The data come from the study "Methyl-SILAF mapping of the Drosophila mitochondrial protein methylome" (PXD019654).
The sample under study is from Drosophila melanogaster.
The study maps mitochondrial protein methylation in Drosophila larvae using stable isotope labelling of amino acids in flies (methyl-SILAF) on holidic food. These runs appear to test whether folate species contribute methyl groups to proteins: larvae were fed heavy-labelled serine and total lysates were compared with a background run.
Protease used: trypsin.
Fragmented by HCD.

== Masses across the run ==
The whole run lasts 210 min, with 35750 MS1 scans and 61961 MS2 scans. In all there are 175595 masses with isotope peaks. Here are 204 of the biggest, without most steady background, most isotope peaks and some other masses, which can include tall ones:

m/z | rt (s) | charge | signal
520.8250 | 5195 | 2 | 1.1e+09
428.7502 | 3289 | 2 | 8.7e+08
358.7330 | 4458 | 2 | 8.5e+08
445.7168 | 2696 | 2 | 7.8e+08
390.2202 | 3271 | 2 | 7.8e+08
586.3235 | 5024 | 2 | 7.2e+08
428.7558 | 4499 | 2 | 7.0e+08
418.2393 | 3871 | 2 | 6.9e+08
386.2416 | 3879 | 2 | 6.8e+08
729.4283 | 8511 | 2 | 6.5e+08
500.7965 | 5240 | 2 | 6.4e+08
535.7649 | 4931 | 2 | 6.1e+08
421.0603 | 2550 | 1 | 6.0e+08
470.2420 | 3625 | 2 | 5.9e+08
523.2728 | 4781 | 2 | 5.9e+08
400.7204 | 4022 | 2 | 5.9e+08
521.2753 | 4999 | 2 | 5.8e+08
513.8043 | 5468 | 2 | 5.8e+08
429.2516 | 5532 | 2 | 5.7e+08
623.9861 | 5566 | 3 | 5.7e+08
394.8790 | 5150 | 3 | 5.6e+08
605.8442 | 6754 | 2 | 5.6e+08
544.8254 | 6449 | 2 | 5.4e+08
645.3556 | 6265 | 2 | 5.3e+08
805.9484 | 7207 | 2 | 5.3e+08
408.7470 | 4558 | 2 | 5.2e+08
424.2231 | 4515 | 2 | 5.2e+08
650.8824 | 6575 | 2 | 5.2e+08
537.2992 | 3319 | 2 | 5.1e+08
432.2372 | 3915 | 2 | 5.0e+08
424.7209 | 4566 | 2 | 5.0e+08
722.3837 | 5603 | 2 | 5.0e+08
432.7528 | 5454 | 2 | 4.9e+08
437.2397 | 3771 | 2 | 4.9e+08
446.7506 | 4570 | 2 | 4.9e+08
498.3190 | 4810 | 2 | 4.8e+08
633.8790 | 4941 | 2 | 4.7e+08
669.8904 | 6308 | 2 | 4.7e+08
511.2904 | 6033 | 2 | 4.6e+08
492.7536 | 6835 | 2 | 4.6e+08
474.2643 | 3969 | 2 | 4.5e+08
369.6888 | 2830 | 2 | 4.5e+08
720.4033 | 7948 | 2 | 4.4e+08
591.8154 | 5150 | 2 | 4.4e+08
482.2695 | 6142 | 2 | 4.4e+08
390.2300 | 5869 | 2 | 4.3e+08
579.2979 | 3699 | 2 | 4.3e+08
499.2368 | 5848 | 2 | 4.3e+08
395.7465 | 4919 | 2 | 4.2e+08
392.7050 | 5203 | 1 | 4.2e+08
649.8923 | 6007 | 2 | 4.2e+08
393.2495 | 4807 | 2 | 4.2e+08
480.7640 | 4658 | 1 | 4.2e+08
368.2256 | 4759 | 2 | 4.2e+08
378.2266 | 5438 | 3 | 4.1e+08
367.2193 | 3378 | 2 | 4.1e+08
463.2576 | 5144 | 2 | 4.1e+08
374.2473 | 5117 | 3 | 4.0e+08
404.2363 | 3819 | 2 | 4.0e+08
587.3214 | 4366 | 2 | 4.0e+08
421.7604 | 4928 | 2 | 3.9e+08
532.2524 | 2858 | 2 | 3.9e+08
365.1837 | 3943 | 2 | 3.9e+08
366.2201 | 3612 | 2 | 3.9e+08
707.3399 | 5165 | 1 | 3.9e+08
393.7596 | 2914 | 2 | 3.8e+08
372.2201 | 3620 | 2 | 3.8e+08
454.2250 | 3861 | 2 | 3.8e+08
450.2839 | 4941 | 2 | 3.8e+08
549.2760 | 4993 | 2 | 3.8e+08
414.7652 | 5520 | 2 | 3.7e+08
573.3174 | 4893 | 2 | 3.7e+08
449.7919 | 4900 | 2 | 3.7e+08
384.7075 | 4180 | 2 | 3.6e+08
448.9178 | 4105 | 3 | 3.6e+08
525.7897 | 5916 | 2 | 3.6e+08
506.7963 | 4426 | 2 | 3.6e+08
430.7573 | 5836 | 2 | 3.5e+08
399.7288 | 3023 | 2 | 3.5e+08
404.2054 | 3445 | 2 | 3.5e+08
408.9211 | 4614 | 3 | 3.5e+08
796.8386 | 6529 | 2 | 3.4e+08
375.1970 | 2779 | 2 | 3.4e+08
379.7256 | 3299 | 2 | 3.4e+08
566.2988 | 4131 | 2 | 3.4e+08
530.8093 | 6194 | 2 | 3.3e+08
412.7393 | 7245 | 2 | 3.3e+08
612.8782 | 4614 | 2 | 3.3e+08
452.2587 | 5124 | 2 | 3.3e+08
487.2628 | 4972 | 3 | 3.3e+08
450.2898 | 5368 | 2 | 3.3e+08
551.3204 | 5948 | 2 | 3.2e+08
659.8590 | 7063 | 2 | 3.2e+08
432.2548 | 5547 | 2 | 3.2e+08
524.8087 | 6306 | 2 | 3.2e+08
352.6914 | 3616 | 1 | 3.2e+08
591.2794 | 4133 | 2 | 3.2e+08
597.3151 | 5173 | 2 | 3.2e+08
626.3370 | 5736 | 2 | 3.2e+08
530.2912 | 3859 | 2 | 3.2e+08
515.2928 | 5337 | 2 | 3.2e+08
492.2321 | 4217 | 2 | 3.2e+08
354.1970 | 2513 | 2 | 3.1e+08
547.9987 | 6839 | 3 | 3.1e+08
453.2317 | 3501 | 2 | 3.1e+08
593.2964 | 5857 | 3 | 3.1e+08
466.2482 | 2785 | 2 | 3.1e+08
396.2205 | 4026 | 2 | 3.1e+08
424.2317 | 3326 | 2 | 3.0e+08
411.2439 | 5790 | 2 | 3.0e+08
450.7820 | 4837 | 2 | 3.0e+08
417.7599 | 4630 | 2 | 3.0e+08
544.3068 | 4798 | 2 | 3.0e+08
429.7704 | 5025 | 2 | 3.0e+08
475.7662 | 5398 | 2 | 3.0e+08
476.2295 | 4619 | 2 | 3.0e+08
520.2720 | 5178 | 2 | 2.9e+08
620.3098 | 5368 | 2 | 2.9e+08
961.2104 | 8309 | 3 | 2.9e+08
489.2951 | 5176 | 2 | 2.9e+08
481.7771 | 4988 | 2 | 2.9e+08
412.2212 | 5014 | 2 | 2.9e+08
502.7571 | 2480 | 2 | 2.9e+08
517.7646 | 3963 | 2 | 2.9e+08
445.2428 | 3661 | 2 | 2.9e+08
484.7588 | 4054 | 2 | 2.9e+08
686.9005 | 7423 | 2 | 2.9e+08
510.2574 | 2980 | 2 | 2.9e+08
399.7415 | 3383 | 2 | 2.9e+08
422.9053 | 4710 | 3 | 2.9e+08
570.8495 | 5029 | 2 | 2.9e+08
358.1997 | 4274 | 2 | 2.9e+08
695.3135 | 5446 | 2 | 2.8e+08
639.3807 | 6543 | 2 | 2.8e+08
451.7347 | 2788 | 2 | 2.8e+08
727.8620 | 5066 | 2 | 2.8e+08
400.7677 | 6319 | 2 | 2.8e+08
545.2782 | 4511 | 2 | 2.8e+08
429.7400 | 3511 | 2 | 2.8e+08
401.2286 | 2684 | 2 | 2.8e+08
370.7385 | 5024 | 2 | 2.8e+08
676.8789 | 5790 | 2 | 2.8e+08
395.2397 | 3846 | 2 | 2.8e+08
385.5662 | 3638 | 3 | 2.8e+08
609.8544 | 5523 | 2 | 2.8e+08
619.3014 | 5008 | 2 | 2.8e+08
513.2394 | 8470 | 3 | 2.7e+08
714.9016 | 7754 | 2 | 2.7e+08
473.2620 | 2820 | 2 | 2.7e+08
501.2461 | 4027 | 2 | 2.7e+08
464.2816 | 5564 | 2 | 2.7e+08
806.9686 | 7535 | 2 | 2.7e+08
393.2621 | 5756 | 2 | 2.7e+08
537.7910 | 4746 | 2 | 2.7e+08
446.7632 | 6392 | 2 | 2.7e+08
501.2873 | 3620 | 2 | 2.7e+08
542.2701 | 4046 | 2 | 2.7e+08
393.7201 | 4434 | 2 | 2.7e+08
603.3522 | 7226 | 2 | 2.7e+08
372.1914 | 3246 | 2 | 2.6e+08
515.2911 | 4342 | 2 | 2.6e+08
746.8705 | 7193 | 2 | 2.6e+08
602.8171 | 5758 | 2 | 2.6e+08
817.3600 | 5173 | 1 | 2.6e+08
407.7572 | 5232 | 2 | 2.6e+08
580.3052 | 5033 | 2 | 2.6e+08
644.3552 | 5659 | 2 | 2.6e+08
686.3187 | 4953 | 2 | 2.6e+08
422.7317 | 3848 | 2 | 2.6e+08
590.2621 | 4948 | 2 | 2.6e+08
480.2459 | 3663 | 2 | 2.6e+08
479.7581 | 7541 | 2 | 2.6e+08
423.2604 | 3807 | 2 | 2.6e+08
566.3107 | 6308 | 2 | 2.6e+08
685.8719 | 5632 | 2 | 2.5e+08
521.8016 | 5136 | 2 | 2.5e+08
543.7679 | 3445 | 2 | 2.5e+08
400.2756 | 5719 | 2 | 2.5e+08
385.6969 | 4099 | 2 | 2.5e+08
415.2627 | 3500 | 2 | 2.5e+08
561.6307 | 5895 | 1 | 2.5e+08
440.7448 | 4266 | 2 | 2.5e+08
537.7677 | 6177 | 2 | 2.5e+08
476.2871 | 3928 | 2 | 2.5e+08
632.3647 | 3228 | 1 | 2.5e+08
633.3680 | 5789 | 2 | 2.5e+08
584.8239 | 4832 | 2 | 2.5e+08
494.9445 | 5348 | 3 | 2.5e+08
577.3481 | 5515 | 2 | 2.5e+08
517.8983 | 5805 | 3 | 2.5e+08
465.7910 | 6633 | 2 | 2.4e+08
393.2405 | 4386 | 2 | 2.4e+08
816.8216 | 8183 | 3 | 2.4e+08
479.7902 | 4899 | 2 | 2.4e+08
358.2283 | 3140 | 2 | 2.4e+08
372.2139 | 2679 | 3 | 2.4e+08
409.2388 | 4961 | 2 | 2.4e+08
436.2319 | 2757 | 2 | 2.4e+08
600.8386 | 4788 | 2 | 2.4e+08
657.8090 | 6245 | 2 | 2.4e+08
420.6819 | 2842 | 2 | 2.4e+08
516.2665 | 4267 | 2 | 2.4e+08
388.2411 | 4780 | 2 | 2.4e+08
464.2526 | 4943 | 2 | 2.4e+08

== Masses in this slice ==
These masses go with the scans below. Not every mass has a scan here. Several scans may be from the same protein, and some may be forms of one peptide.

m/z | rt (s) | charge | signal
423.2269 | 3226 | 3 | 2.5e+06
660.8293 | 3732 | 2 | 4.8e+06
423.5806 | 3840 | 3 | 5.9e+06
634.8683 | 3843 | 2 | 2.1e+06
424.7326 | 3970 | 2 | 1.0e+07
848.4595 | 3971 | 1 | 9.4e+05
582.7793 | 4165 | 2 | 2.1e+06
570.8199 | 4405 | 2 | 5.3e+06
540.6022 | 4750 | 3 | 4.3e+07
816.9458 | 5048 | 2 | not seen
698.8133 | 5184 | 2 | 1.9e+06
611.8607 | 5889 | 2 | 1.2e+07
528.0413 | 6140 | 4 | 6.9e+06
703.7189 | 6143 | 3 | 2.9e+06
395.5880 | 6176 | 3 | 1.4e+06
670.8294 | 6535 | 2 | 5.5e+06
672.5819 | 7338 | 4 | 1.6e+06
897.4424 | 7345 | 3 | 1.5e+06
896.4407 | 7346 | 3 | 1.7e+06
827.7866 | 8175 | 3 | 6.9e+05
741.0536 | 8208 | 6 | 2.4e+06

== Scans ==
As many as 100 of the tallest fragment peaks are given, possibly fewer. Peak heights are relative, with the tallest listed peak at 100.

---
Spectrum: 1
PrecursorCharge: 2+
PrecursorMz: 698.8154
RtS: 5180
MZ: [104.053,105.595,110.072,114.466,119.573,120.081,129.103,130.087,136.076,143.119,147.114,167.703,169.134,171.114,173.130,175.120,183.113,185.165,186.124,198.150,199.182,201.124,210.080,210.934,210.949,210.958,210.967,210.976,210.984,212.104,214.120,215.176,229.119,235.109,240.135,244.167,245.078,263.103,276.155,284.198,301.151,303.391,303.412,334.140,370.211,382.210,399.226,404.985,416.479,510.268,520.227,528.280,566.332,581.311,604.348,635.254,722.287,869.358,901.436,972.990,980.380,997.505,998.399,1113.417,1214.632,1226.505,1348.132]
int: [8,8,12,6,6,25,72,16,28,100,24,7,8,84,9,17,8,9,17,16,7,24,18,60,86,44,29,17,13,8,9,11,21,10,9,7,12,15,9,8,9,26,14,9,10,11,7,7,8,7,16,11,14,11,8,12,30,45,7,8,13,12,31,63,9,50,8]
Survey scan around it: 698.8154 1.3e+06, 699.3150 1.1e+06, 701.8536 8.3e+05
Assignments:
ion	m/z
y1+ +K	147.114
y2+ +E	276.155
y4+ +DE	520.227
y5+ +D	635.254
y6+ +S	722.287
y7+ +F	869.358
y8+ +E	998.399
y9+ +D	1113.417
y10+ +L	1226.505
b2+ +AV	171.114
b3+ +L	284.198
b4+ +D	399.226
y1-H2O+	129.103
y1-NH3+	130.087
y8-H2O+	980.380
a2+	143.119
imm(F)	120.081
Best candidate: AVLDEFSDDEEK (99%)

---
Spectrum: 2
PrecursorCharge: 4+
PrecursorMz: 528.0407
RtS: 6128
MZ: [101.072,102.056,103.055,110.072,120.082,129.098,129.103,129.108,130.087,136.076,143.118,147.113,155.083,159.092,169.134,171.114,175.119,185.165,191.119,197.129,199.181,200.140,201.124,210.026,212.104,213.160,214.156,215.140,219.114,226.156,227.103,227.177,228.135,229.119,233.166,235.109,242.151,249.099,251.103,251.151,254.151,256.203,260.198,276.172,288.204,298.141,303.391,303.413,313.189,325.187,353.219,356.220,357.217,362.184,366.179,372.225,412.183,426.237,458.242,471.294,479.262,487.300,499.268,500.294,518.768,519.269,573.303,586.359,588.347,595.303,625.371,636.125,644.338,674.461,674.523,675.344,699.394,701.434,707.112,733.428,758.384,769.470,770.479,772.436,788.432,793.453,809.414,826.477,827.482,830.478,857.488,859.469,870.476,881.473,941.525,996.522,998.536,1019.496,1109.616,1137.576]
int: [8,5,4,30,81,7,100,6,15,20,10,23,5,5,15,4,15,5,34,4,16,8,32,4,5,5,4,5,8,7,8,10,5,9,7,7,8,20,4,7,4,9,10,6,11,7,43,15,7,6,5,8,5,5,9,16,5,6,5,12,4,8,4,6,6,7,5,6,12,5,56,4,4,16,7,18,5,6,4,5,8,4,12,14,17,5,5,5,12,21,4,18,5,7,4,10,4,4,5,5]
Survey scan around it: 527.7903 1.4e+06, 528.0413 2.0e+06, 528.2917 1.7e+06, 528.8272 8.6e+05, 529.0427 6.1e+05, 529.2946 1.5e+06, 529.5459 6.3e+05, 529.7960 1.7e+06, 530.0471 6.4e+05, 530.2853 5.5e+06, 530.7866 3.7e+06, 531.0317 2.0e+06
Assignments:
ion	m/z
y1+ +K	147.113
y2+ +I	260.198
y4+ +PN	471.294
y6+ +PG	625.371
y6++	313.189
y7+ +F	772.436
y8+ +S	859.469
y9+ +H	996.522
y10+ +L	1109.616
y16++	881.473
b2+ +AF	219.114
b5+ +KPE	573.303
b6+ +A	644.338
b7+ +N	758.384
y1-H2O+	129.103
y1-NH3+	130.087
y3-NH3+	357.217
a2+	191.119
internal PEA	298.141
internal PNI	325.187
internal PGPN	366.179
internal PEAN	412.183
internal KPEA	426.237
internal PGPNI	479.262
imm(Q)	101.072
imm(E)	102.056
imm(H)	110.072
imm(F)	120.082
Best candidate: AFKPEANLQLHSFPGPNIK via the M+1 peak (99%)

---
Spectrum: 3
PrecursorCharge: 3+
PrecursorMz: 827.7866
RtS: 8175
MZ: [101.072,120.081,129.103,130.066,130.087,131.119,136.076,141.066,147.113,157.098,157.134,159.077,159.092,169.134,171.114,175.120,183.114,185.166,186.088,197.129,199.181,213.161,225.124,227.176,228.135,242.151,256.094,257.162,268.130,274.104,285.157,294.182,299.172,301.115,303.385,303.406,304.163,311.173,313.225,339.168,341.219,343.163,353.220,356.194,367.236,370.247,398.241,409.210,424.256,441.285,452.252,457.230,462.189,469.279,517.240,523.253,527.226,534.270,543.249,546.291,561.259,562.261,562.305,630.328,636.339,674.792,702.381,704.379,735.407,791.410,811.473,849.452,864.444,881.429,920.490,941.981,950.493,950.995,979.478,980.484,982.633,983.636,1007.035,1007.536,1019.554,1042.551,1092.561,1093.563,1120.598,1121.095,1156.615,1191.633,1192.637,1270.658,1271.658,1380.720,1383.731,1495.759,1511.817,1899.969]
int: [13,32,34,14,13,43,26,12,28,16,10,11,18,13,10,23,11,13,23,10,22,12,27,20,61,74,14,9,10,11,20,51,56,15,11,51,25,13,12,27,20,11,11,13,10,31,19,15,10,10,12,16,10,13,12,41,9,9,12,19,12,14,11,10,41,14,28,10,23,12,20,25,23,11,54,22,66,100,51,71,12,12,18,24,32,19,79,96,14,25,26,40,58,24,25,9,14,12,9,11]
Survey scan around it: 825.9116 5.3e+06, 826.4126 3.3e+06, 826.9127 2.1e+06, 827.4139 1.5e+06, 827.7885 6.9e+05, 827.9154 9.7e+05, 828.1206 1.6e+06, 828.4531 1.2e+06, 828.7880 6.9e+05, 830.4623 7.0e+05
Assignments:
ion	m/z
y1+ +R	175.120
y2+ +E	304.163
y4+ +LE	546.291
y6+ +GV	702.381
y7+ +F	849.452
y8+ +A	920.490
y9+ +V	1019.554
y10+ +H	1156.615
y11+ +N	1270.658
y12+ +L	1383.731
y17+	1899.969
y17++	950.493
y18++ +L	1007.035
y19++ +A	1042.551
y21++ +GV	1120.598
b2+ +IQ	242.151
b3+ +G	299.172
b4+ +V	398.241
b5+ +A	469.279
y17-NH3++	941.981
b2-NH3+	225.124
b5-NH3+	452.252
a4+	370.247
a5+	441.285
internal GVA	228.135
internal QGV	285.157
internal GVAL	341.219
internal QLN	356.194
internal PSGFQ	517.240
internal PSGFQL	630.328
imm(Q)	101.072
imm(F)	120.081
y17++ isotope	950.995
y18++ isotope	1007.536
y21++ isotope	1121.095
y11+ isotope	1271.658
Best candidate: IQGVALPSGFQLNHVAFGVLEER (99%)

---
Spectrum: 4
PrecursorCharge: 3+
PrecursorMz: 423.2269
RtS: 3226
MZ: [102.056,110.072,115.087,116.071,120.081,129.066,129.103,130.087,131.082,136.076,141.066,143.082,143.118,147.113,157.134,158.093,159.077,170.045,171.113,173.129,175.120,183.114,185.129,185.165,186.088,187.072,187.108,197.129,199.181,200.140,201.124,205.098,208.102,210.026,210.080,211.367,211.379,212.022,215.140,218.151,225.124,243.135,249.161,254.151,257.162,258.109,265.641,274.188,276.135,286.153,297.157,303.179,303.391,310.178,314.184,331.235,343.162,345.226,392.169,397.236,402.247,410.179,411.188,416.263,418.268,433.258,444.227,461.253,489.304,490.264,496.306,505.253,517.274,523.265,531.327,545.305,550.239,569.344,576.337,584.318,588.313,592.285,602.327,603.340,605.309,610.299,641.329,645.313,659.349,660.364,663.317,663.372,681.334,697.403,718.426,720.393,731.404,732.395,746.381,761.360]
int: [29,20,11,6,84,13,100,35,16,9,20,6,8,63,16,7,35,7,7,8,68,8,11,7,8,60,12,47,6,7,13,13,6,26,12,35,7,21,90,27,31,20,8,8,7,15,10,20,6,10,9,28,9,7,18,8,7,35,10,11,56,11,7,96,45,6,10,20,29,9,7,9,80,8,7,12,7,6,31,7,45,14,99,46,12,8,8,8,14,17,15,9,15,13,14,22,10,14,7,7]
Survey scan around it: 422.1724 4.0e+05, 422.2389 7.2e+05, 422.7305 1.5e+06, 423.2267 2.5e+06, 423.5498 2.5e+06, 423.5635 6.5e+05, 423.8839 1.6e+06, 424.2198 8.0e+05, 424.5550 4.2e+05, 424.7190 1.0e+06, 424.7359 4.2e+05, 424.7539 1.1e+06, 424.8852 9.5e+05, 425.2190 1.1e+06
Assignments:
ion	m/z
y1+ +K	147.113
y2+ +A	218.151
y3+ +L	331.235
y4+ +S	418.268
y5+ +A	489.304
y6+ +S	576.337
y7+ +S	663.372
y8+ +G	720.393
b2+ +KA	200.140
b3+ +N	314.184
b4+ +F	461.253
b6+ +SG	605.309
y1-H2O+	129.103
y1-NH3+	130.087
y2-NH3+	201.124
b2-NH3+	183.114
b3-NH3+	297.157
b4-NH3+	444.227
b5-H2O++	265.641
b8-H2O+	761.360
a4+	433.258
imm(F)	120.081
Best candidate: KANFSGSSASLAK (99%)

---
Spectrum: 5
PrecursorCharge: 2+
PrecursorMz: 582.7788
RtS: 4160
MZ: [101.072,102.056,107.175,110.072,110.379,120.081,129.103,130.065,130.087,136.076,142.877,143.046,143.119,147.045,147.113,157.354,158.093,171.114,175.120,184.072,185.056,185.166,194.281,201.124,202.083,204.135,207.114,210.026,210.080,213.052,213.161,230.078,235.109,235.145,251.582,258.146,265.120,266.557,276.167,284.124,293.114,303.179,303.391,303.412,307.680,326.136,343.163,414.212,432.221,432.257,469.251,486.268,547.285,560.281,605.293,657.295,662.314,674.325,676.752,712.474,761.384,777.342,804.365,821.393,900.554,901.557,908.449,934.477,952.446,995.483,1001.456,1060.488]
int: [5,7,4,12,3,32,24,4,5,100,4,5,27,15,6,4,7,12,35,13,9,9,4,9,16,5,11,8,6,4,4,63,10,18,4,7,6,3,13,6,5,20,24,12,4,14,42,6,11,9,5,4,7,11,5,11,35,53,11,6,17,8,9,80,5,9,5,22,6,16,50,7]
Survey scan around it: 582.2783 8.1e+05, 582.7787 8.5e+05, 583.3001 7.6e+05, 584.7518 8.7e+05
Assignments:
ion	m/z
y1+ +R	175.120
y2+ +Q	303.179
y3+ +E	432.221
y4+ +Q	560.281
y5+ +N	674.325
y6+ +F	821.393
y7+ +L	934.477
b2+ +ND	230.078
b3+ +L	343.163
y1-NH3+	158.093
y3-H2O+	414.212
y5-NH3+	657.295
y6-NH3+	804.365
b2-NH3+	213.052
b3-NH3+	326.136
a2+	202.083
imm(Q)	101.072
imm(E)	102.056
imm(F)	120.081
Best candidate: NDLFNQEQR via the M+1 peak (99%)

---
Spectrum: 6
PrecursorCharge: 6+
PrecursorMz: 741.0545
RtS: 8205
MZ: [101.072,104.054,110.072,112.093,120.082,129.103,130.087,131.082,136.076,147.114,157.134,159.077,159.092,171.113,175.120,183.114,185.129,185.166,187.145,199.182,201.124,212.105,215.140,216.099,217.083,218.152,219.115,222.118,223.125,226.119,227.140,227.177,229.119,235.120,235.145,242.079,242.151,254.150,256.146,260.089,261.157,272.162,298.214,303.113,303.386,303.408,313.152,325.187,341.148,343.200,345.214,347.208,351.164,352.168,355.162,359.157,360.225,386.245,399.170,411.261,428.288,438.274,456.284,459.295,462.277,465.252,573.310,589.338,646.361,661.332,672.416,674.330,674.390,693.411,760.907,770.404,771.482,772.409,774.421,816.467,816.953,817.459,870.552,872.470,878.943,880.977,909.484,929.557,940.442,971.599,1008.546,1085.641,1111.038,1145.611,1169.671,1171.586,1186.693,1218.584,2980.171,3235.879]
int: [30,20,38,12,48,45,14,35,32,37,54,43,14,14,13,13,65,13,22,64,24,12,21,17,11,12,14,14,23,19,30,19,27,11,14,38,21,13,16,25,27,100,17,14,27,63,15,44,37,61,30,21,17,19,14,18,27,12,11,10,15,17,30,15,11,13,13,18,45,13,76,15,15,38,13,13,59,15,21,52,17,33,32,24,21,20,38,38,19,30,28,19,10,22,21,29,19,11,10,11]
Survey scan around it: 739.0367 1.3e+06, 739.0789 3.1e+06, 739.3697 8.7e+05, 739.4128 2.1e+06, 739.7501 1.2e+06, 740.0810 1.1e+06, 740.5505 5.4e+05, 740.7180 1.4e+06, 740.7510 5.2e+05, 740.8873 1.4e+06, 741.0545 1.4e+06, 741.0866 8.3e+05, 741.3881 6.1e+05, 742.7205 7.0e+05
Assignments:
ion	m/z
y1+ +K	147.114
y2+ +N	261.157
y2++	131.082
y3+ +V	360.225
y4+ +V	459.295
y6+ +PH	693.411
y6++	347.208
y8+ +SE	909.484
y9+ +V	1008.546
y10+ +H	1145.611
y10++	573.310
y14++	816.953
y15++ +Q	880.977
b2+ +SA	159.077
b3+ +L	272.162
b4+ +A	343.200
b5+ +L	456.284
y1-H2O+	129.103
y1-NH3+	130.087
y15-NH3++	872.470
b3-H2O+	254.150
b4-H2O+	325.187
b5-H2O+	438.274
a5+	428.288
internal DGS-H2O	242.079
internal DGS	260.089
internal LAL	298.214
internal DGSV	359.157
internal PWD	399.170
imm(Q)	101.072
imm(M)	104.054
imm(H)	110.072
imm(F)	120.082
imm(W)	159.092
y14++ isotope	817.459
Best candidate: SALALIDGSVPWDMHRPLQESC(cam)TLQLLNFHVSEPHVVNK via the M+3 peak (85%); else none of these (15%)

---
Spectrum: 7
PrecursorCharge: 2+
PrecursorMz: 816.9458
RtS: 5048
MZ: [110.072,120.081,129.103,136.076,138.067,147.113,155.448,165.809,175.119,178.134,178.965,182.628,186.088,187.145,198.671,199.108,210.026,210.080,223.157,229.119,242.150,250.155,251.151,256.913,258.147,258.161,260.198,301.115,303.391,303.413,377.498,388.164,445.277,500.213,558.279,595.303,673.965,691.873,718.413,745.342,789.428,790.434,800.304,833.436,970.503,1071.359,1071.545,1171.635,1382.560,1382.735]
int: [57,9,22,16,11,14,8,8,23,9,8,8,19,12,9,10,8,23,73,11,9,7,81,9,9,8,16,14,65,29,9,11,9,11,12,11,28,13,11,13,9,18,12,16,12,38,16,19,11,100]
Assignments:
ion	m/z
y1+ +R	175.119
y6+	718.413
y7+ +D	833.436
y8+ +H	970.503
y9+ +T	1071.545
y12+ +PTL	1382.735
y12++	691.873
b2+ +HL	251.151
a2+	223.157
internal PT	199.108
imm(H)	110.072
Best candidate: HLPTLTHDELTTVR (90%)

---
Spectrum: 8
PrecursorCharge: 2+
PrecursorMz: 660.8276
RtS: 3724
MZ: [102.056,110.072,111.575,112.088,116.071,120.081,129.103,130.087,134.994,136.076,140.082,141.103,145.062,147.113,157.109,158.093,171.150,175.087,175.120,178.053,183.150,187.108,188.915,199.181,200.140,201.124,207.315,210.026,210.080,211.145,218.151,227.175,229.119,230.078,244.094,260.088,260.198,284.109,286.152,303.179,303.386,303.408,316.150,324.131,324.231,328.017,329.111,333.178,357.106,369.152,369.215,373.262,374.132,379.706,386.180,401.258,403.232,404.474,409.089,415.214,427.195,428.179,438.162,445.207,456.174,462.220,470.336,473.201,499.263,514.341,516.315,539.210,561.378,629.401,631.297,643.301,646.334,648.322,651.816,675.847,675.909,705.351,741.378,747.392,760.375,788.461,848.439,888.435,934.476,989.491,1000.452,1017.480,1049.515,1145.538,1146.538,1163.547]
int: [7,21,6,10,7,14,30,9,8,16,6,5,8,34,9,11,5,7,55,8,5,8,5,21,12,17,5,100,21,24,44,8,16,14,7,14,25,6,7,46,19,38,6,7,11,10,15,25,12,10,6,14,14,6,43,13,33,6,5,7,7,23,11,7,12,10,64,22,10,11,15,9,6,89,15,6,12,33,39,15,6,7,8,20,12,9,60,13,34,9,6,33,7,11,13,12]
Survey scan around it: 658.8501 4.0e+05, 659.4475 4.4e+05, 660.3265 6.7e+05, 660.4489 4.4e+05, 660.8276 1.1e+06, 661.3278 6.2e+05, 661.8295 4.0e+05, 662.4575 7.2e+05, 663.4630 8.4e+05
Assignments:
ion	m/z
y1+ +R	175.120
y2+ +Q	303.179
y7+	934.476
y8+ +D	1049.515
y9+ +N	1163.547
b3+ +RND	386.180
b4+ +L	499.263
b5+ +F	646.334
b6+ +N	760.375
b7+ +Q	888.435
b8+ +E	1017.480
b9+ +Q	1145.538
y1-H2O+	157.109
y1-NH3+	158.093
y2-NH3+	286.152
b3-NH3+	369.152
b8-NH3+	1000.452
a8+	989.491
p-NH3++	651.816
imm(E)	102.056
imm(R-NH3)	112.088
imm(F)	120.081
b9+ isotope	1146.538
Best candidate: RNDLFNQEQR via the M+1 peak (99%)

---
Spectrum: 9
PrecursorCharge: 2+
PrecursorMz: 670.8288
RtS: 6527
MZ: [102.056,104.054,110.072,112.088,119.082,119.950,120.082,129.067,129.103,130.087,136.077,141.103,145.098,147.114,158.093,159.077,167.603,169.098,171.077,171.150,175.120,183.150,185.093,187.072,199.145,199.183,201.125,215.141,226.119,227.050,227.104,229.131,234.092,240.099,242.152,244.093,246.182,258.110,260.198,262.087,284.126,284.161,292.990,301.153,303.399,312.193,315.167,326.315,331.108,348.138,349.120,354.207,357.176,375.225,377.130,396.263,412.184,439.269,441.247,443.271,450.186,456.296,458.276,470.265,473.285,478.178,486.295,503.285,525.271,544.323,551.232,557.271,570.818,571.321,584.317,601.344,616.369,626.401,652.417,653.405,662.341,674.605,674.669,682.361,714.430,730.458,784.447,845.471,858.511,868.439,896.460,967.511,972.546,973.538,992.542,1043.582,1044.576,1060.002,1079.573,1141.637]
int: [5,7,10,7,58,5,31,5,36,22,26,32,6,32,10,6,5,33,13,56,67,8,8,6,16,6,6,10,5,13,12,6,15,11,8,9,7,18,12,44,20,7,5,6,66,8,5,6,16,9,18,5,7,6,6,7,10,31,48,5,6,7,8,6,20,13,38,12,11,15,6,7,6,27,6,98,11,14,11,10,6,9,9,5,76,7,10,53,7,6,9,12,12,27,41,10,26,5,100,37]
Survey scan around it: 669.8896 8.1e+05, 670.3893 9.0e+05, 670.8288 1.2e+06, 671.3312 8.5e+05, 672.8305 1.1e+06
Assignments:
ion	m/z
y1+ +R	175.120
y4+ +ALN	473.285
y5+ +A	544.323
y6+ +G	601.344
y7+ +L	714.430
y8+ +M	845.471
y9+ +F	992.542
y10+ +S	1079.573
b2+ +TC(cam)	262.087
b3+ +S	349.120
y1-NH3+	158.093
y6-NH3+	584.317
b3-H2O+	331.108
b4-H2O+	478.178
a2+	234.092
internal LGA	242.152
imm(M)	104.054
imm(R-NH3)	112.088
imm(F)	120.082
Best candidate: TC(cam)SFMLGAALNR (99%)
Probable co-eluting peptide: VVPADQLLGEAVK/2 at m/z 669.89, with y1+ 147.114, b2+ 199.145, y2+ 246.182, y5+ 503.285, y6+ 616.369, y9+ 972.546, y10+ 1043.582

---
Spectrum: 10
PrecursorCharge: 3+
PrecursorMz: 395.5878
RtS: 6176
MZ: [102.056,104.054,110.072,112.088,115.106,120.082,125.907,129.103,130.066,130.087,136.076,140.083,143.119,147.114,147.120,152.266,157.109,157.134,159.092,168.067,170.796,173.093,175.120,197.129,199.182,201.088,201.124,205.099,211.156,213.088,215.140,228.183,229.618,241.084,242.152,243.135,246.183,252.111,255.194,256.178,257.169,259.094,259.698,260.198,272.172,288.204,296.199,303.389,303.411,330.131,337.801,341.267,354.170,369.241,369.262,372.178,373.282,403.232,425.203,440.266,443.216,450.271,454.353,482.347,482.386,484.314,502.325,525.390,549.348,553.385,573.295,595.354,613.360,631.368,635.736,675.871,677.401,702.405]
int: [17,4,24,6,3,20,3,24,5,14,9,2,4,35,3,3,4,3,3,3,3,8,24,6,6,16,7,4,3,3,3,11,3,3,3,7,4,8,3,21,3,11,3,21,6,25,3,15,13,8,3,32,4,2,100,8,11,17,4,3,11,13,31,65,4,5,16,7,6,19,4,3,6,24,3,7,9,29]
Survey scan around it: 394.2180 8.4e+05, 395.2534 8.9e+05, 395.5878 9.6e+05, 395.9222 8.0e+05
Assignments:
ion	m/z
y1+ +K	147.114
y2+ +I	260.198
y3+ +L	373.282
y4+ +E	502.325
y5+ +E	631.368
y6+ +A	702.405
b2+ +RV	256.178
b3+ +L	369.262
b4+ +L	482.347
b5+ +A	553.385
y1-H2O+	129.103
y1-NH3+	130.087
y4-H2O+	484.314
y5-H2O+	613.360
a2+	228.183
a3+	341.267
a4+	454.353
a5+	525.390
internal AE-CO	173.093
internal AE	201.088
internal EL-CO	215.140
internal EE-H2O	241.084
internal EL	243.135
internal EE	259.094
internal AEE	330.131
internal EEL-H2O	354.170
internal EEL	372.178
internal LAEE	443.216
imm(E)	102.056
imm(R-NH3)	112.088
Best candidate: RVLLAEELIK via the M+1 peak (99%)

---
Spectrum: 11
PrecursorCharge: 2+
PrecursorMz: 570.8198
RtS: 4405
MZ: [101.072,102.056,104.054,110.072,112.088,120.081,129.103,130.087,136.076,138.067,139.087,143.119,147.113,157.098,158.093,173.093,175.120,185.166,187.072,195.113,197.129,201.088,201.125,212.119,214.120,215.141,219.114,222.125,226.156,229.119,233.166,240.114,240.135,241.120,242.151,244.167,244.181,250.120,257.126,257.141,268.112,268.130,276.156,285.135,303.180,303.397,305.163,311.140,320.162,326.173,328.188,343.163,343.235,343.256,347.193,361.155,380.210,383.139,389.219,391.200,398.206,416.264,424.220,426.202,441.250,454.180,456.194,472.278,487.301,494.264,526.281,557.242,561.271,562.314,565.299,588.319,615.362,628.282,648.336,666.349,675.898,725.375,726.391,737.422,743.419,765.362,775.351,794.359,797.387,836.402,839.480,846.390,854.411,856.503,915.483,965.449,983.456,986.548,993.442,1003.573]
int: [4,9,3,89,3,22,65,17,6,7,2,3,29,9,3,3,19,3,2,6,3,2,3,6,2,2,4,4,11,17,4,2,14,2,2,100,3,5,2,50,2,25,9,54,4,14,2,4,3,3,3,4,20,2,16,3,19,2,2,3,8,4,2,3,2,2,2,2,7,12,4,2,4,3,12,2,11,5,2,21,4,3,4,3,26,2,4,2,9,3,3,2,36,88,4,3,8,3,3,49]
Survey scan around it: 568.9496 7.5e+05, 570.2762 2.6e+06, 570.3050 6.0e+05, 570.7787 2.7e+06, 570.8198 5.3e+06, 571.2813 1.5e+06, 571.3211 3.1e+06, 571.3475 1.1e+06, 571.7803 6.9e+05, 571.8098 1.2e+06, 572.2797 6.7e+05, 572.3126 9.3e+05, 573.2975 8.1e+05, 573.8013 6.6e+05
Assignments:
ion	m/z
y1+ +R	175.120
y2+ +Q	303.180
y3+ +L	416.264
y4+ +A	487.301
y5+ +Q	615.362
y6+ +Q	743.419
y7+ +L	856.503
y8+ +F	1003.573
b2+ +HF	285.135
b4+ +LQ	526.281
b6+ +QA	725.375
y1-NH3+	158.093
y6-NH3+	726.391
y7-NH3+	839.480
y8-NH3+	986.548
b3-H2O+	380.210
a2+	257.141
internal LQ	242.151
internal QQ	257.126
internal FLQ	389.219
internal LQQA	441.250
imm(Q)	101.072
imm(H)	110.072
imm(R-NH3)	112.088
imm(F)	120.081
Best candidate: HFLQQALQR (99%)

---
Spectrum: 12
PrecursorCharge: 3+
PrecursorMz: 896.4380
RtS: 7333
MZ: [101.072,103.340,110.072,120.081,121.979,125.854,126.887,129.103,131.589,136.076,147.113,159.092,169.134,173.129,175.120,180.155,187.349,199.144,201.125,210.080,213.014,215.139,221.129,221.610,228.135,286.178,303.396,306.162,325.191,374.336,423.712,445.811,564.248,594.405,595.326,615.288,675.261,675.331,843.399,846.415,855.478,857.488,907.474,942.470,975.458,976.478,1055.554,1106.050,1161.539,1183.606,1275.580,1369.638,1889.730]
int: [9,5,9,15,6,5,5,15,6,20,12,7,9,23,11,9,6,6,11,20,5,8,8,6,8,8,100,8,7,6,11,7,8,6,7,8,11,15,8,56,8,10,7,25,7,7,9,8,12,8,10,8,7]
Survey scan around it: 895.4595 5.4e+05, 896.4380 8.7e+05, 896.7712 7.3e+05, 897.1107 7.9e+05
Assignments:
ion	m/z
y1+ +R	175.120
y2+ +M	306.162
y4+ +EE	564.248
y7+ +PGK	846.415
y7++	423.712
y8+ +E	975.458
y9+ +W	1161.539
y10+ +N	1275.580
b6+	615.288
b8+ +DI	843.399
b9+ +V	942.470
b10+ +L	1055.554
b11+ +Q	1183.606
imm(Q)	101.072
imm(H)	110.072
imm(F)	120.081
imm(W)	159.092
Best candidate: SGSFVHDIVLQTQNWEPGKEEMR (99%)

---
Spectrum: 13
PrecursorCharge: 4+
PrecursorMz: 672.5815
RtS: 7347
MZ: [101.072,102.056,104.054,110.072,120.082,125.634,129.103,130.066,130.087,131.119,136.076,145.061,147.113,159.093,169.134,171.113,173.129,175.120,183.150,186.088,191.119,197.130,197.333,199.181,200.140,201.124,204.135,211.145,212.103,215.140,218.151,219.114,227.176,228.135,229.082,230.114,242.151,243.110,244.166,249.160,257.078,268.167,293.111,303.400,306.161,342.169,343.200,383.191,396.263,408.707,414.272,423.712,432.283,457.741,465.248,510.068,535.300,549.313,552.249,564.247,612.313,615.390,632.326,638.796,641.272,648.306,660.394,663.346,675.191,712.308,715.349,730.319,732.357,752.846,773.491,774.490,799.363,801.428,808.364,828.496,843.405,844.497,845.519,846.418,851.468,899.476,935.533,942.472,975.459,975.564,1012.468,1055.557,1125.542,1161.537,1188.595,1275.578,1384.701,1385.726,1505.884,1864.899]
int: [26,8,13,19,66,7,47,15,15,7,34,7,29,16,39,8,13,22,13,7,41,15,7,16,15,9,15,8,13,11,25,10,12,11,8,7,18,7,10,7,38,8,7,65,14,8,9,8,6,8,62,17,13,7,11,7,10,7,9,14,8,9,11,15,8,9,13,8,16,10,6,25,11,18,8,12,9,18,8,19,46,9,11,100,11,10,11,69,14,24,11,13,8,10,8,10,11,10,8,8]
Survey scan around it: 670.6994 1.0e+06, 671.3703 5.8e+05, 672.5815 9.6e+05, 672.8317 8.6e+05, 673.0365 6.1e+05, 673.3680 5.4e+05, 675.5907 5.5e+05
The same neutral mass as scan 12, in a different charge state and at about the same time. Recurring here: scan 12's y1+, y2+, y4+, y7+, y7++, y8+, y9+ and y10+.
Assignments:
ion	m/z
y1+ +R	175.120
y2+ +M	306.161
y4+ +EE	564.247
y7+ +PGK	846.418
y7++	423.712
y8+ +E	975.459
y9+ +W	1161.537
y10+ +N	1275.578
y12++ +TQ	752.846
b2+ +SG	145.061
b7+	730.319
b8+ +I	843.405
b9+ +V	942.472
b10+ +L	1055.557
y13-NH3++	808.364
b7-H2O+	712.308
internal LQT	343.200
internal VHDI	465.248
imm(Q)	101.072
imm(E)	102.056
imm(M)	104.054
imm(H)	110.072
imm(F)	120.082
imm(W)	159.093
Best candidate: SGSFVHDIVLQTQNWEPGKEEMR (99%)

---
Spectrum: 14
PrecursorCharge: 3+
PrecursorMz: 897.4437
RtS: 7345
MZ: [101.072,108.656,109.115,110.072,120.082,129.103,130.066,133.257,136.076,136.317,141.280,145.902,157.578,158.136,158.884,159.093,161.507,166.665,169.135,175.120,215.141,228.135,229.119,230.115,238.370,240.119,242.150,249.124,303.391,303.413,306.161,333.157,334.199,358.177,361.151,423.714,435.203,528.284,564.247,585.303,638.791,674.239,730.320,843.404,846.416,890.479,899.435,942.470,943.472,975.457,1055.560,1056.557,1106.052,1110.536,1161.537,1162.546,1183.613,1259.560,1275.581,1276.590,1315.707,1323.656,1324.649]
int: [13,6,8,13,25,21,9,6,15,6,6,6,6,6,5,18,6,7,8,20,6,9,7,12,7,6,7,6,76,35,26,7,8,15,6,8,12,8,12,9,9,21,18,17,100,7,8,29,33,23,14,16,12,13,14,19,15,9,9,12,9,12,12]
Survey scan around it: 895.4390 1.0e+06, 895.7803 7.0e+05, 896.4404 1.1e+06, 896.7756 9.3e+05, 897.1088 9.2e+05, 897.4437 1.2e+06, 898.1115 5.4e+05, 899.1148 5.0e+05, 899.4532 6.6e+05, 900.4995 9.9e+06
Assignments:
ion	m/z
y1+ +R	175.120
y2+ +M	306.161
y3+ +E	435.203
y4+ +E	564.247
y7+ +PGK	846.416
y7++	423.714
y8+ +E	975.457
y9+ +W	1161.537
y10+ +N	1275.581
b7+	730.320
b8+ +I	843.404
b9+ +V	942.470
b10+ +L	1055.560
b10++	528.284
b11+ +Q	1183.613
b4-H2O+	361.151
internal DI	229.119
internal QT	230.115
internal LQ	242.150
imm(Q)	101.072
imm(H)	110.072
imm(F)	120.082
imm(W)	159.093
b9+ isotope	943.472
b10+ isotope	1056.557
y9+ isotope	1162.546
y10+ isotope	1276.590
Best candidate: SGSFVHDIVLQTQNWEPGKEEMR via the M+3 peak (90%); else SGSFVHDIVLQTQN(deam)WEPGKEEMR via the M+2 peak (5%)
The 1 Da shift has two readings: isotope or deamidation.

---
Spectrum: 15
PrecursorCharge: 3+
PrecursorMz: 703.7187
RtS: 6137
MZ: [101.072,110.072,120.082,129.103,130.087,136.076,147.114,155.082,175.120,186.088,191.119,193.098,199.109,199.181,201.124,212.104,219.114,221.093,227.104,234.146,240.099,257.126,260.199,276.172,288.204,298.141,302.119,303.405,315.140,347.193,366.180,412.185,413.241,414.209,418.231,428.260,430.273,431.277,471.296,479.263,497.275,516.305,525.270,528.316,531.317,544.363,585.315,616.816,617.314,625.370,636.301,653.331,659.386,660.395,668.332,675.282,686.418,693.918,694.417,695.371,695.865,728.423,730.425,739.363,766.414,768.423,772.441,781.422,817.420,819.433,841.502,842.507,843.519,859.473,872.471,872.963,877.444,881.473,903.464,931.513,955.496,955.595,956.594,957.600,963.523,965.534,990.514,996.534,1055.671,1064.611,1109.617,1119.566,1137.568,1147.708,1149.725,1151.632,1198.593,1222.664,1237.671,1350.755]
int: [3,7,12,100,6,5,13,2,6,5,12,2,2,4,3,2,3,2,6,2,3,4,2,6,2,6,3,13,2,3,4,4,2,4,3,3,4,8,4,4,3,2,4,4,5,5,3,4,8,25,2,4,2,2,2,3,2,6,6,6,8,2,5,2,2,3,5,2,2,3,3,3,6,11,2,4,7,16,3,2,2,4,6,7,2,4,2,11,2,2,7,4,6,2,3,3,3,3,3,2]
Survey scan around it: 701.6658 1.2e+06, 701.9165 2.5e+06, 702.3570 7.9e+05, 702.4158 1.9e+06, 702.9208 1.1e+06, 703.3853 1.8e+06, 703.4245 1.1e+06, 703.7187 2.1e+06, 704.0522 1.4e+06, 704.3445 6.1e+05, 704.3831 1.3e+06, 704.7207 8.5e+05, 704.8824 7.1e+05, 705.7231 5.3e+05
Assignments:
ion	m/z
y1+ +K	147.114
y2+ +I	260.199
y4+ +PN	471.296
y5+ +G	528.316
y6+ +P	625.370
y7+ +F	772.441
y8+ +S	859.473
y9+ +H	996.534
y10+ +L	1109.617
y11+ +Q	1237.671
y12+ +L	1350.755
y14++ +AN	768.423
y16++ +PE	881.473
b2+ +AF	219.114
b15++	819.433
y1-H2O+	129.103
y1-NH3+	130.087
y16-H2O++	872.471
y16-NH3++	872.963
a2+	191.119
internal PEA	298.141
internal PGPN	366.180
internal PEAN	412.185
internal PGPNI	479.263
internal PEANL	525.270
internal PEANLQ	653.331
imm(Q)	101.072
imm(H)	110.072
imm(F)	120.082
Best candidate: AFKPEANLQLHSFPGPNIK via the M+1 peak (99%)

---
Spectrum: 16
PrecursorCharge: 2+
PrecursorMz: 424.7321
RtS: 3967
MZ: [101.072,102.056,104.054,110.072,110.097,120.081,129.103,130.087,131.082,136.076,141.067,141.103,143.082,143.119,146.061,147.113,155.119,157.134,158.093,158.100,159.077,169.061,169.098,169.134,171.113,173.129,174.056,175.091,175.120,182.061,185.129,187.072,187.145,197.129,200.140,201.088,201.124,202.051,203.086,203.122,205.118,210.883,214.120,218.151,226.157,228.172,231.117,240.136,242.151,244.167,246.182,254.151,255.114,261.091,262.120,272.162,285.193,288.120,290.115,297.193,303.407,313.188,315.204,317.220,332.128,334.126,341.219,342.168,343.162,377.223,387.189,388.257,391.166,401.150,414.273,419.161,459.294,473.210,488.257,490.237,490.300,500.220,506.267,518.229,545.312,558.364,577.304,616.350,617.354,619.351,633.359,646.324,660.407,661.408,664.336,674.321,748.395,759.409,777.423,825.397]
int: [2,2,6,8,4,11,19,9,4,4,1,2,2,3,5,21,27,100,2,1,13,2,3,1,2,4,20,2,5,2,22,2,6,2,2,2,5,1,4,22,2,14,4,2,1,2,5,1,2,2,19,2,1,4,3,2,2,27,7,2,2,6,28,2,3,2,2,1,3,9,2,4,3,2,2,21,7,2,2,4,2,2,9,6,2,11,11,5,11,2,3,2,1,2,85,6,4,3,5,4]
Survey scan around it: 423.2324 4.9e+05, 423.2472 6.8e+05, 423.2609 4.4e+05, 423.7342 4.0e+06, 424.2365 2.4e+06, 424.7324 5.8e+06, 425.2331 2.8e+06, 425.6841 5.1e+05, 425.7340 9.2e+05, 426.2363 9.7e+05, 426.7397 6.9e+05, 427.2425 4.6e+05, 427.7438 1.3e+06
Assignments:
ion	m/z
y1+ +K	147.113
y2+ +V	246.182
y3+ +M	377.223
y4+ +E	506.267
y5+ +A	577.304
y6+ +S	664.336
y7+ +L	777.423
b2+ +AL	185.129
b3+ +S	272.162
y1-H2O+	129.103
y1-NH3+	130.087
y2-H2O+	228.172
y4-H2O+	488.257
y6-H2O+	646.324
y7-H2O+	759.409
b3-H2O+	254.151
a2+	157.134
a3+	244.167
internal SA-CO	131.082
internal SA-H2O	141.067
internal SA	159.077
internal LS-CO	173.129
internal AE	201.088
internal LS	201.124
internal MV-CO	203.122
internal MV	231.117
internal EM	261.091
internal SAE	288.120
internal AEM	332.128
internal SAEM	419.161
imm(E)	102.056
imm(M)	104.054
Best candidate: ALSAEMVK (99%)

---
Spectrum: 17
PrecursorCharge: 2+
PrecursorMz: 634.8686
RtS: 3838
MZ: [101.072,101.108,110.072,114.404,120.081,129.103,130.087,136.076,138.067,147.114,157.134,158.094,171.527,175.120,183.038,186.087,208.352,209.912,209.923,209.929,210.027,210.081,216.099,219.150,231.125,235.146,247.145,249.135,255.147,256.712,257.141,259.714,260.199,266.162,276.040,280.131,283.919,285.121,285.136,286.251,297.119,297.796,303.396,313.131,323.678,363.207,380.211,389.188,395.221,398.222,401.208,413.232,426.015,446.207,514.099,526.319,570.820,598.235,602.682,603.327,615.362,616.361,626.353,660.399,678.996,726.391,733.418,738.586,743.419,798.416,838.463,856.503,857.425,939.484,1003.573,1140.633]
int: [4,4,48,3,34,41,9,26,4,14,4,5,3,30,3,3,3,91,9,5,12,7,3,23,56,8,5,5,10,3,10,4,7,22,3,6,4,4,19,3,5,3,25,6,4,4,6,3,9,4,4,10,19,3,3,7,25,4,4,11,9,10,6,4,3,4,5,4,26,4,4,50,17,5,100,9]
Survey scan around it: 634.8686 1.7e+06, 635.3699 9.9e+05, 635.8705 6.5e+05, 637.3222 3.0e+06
Relative to scan 11, the neutral mass is about 128.10 Da heavier. The peaks in common include scan 11's y1+, y5+, y6+, y7+ and y8+. Moved by the same mass: scan 11's b2+ to 413.232 (b3+ here).
Assignments:
ion	m/z
y1+ +R	175.120
y5+	615.362
y6+ +Q	743.419
y7+ +L	856.503
y8+ +F	1003.573
y9+ +H	1140.633
y9++	570.820
b2+ +KH	266.162
b3+ +F	413.232
b4+ +L	526.319
y1-NH3+	158.094
y6-NH3+	726.391
b2-NH3+	249.135
b3-H2O+	395.221
a1+	101.108
p-NH3++	626.353
internal HF-CO	257.141
internal HF	285.136
internal HFL	398.222
imm(Q)	101.072
imm(H)	110.072
imm(F)	120.081
Best candidate: KHFLQQALQR (99%)

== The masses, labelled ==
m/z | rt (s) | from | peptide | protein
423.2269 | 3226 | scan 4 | KANFSGSSASLAK | mRpL39
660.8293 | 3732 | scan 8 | RNDLFNQEQR via the M+1 peak | mRpL39
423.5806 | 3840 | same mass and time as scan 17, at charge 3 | KHFLQQALQR | opa1-like-RA
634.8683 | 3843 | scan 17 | KHFLQQALQR | opa1-like-RA
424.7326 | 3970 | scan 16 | ALSAEMVK | mRpL39
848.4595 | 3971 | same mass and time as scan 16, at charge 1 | ALSAEMVK | mRpL39
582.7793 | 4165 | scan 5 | NDLFNQEQR via the M+1 peak | mRpL39
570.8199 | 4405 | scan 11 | HFLQQALQR | opa1-like-RA
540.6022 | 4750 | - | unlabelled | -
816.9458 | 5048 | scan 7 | HLPTLTHDELTTVR | opa1-like-RA
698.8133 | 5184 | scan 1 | AVLDEFSDDEEK | opa1-like-RA
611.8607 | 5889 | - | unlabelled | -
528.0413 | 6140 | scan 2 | AFKPEANLQLHSFPGPNIK via the M+1 peak | mRpL39
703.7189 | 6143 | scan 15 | AFKPEANLQLHSFPGPNIK via the M+1 peak | mRpL39
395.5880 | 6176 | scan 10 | RVLLAEELIK via the M+1 peak | opa1-like-RA
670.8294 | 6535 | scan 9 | TC(cam)SFMLGAALNR | mRpL39
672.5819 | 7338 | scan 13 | SGSFVHDIVLQTQNWEPGKEEMR | mRpL39
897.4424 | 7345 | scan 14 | SGSFVHDIVLQTQNWEPGKEEMR via the M+3 peak | mRpL39
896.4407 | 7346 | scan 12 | SGSFVHDIVLQTQNWEPGKEEMR | mRpL39
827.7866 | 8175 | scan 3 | IQGVALPSGFQLNHVAFGVLEER | mRpL39
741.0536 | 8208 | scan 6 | SALALIDGSVPWDMHRPLQESC(cam)TLQLLNFHVSEPHVVNK via the M+3 peak | mRpL39

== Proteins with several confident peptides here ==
- Scans 1, 7, 10, 11 and 17: 5 peptides of Dynamin-like GTPase OPA1, mitochondrial (opa1-like-RA, E8NH94). These scans cover residues 814-827, 852-861, 921-932 and 941-950 of its 969 residues.
- Scans 2, 3, 4, 5, 6, 8, 9, 12, 13, 14, 15 and 16: 9 peptides of Large ribosomal subunit protein mL39 (mRpL39, Q9VUJ0). These scans cover residues 24-46, 95-133, 138-199 and 288-310 of its 333 residues.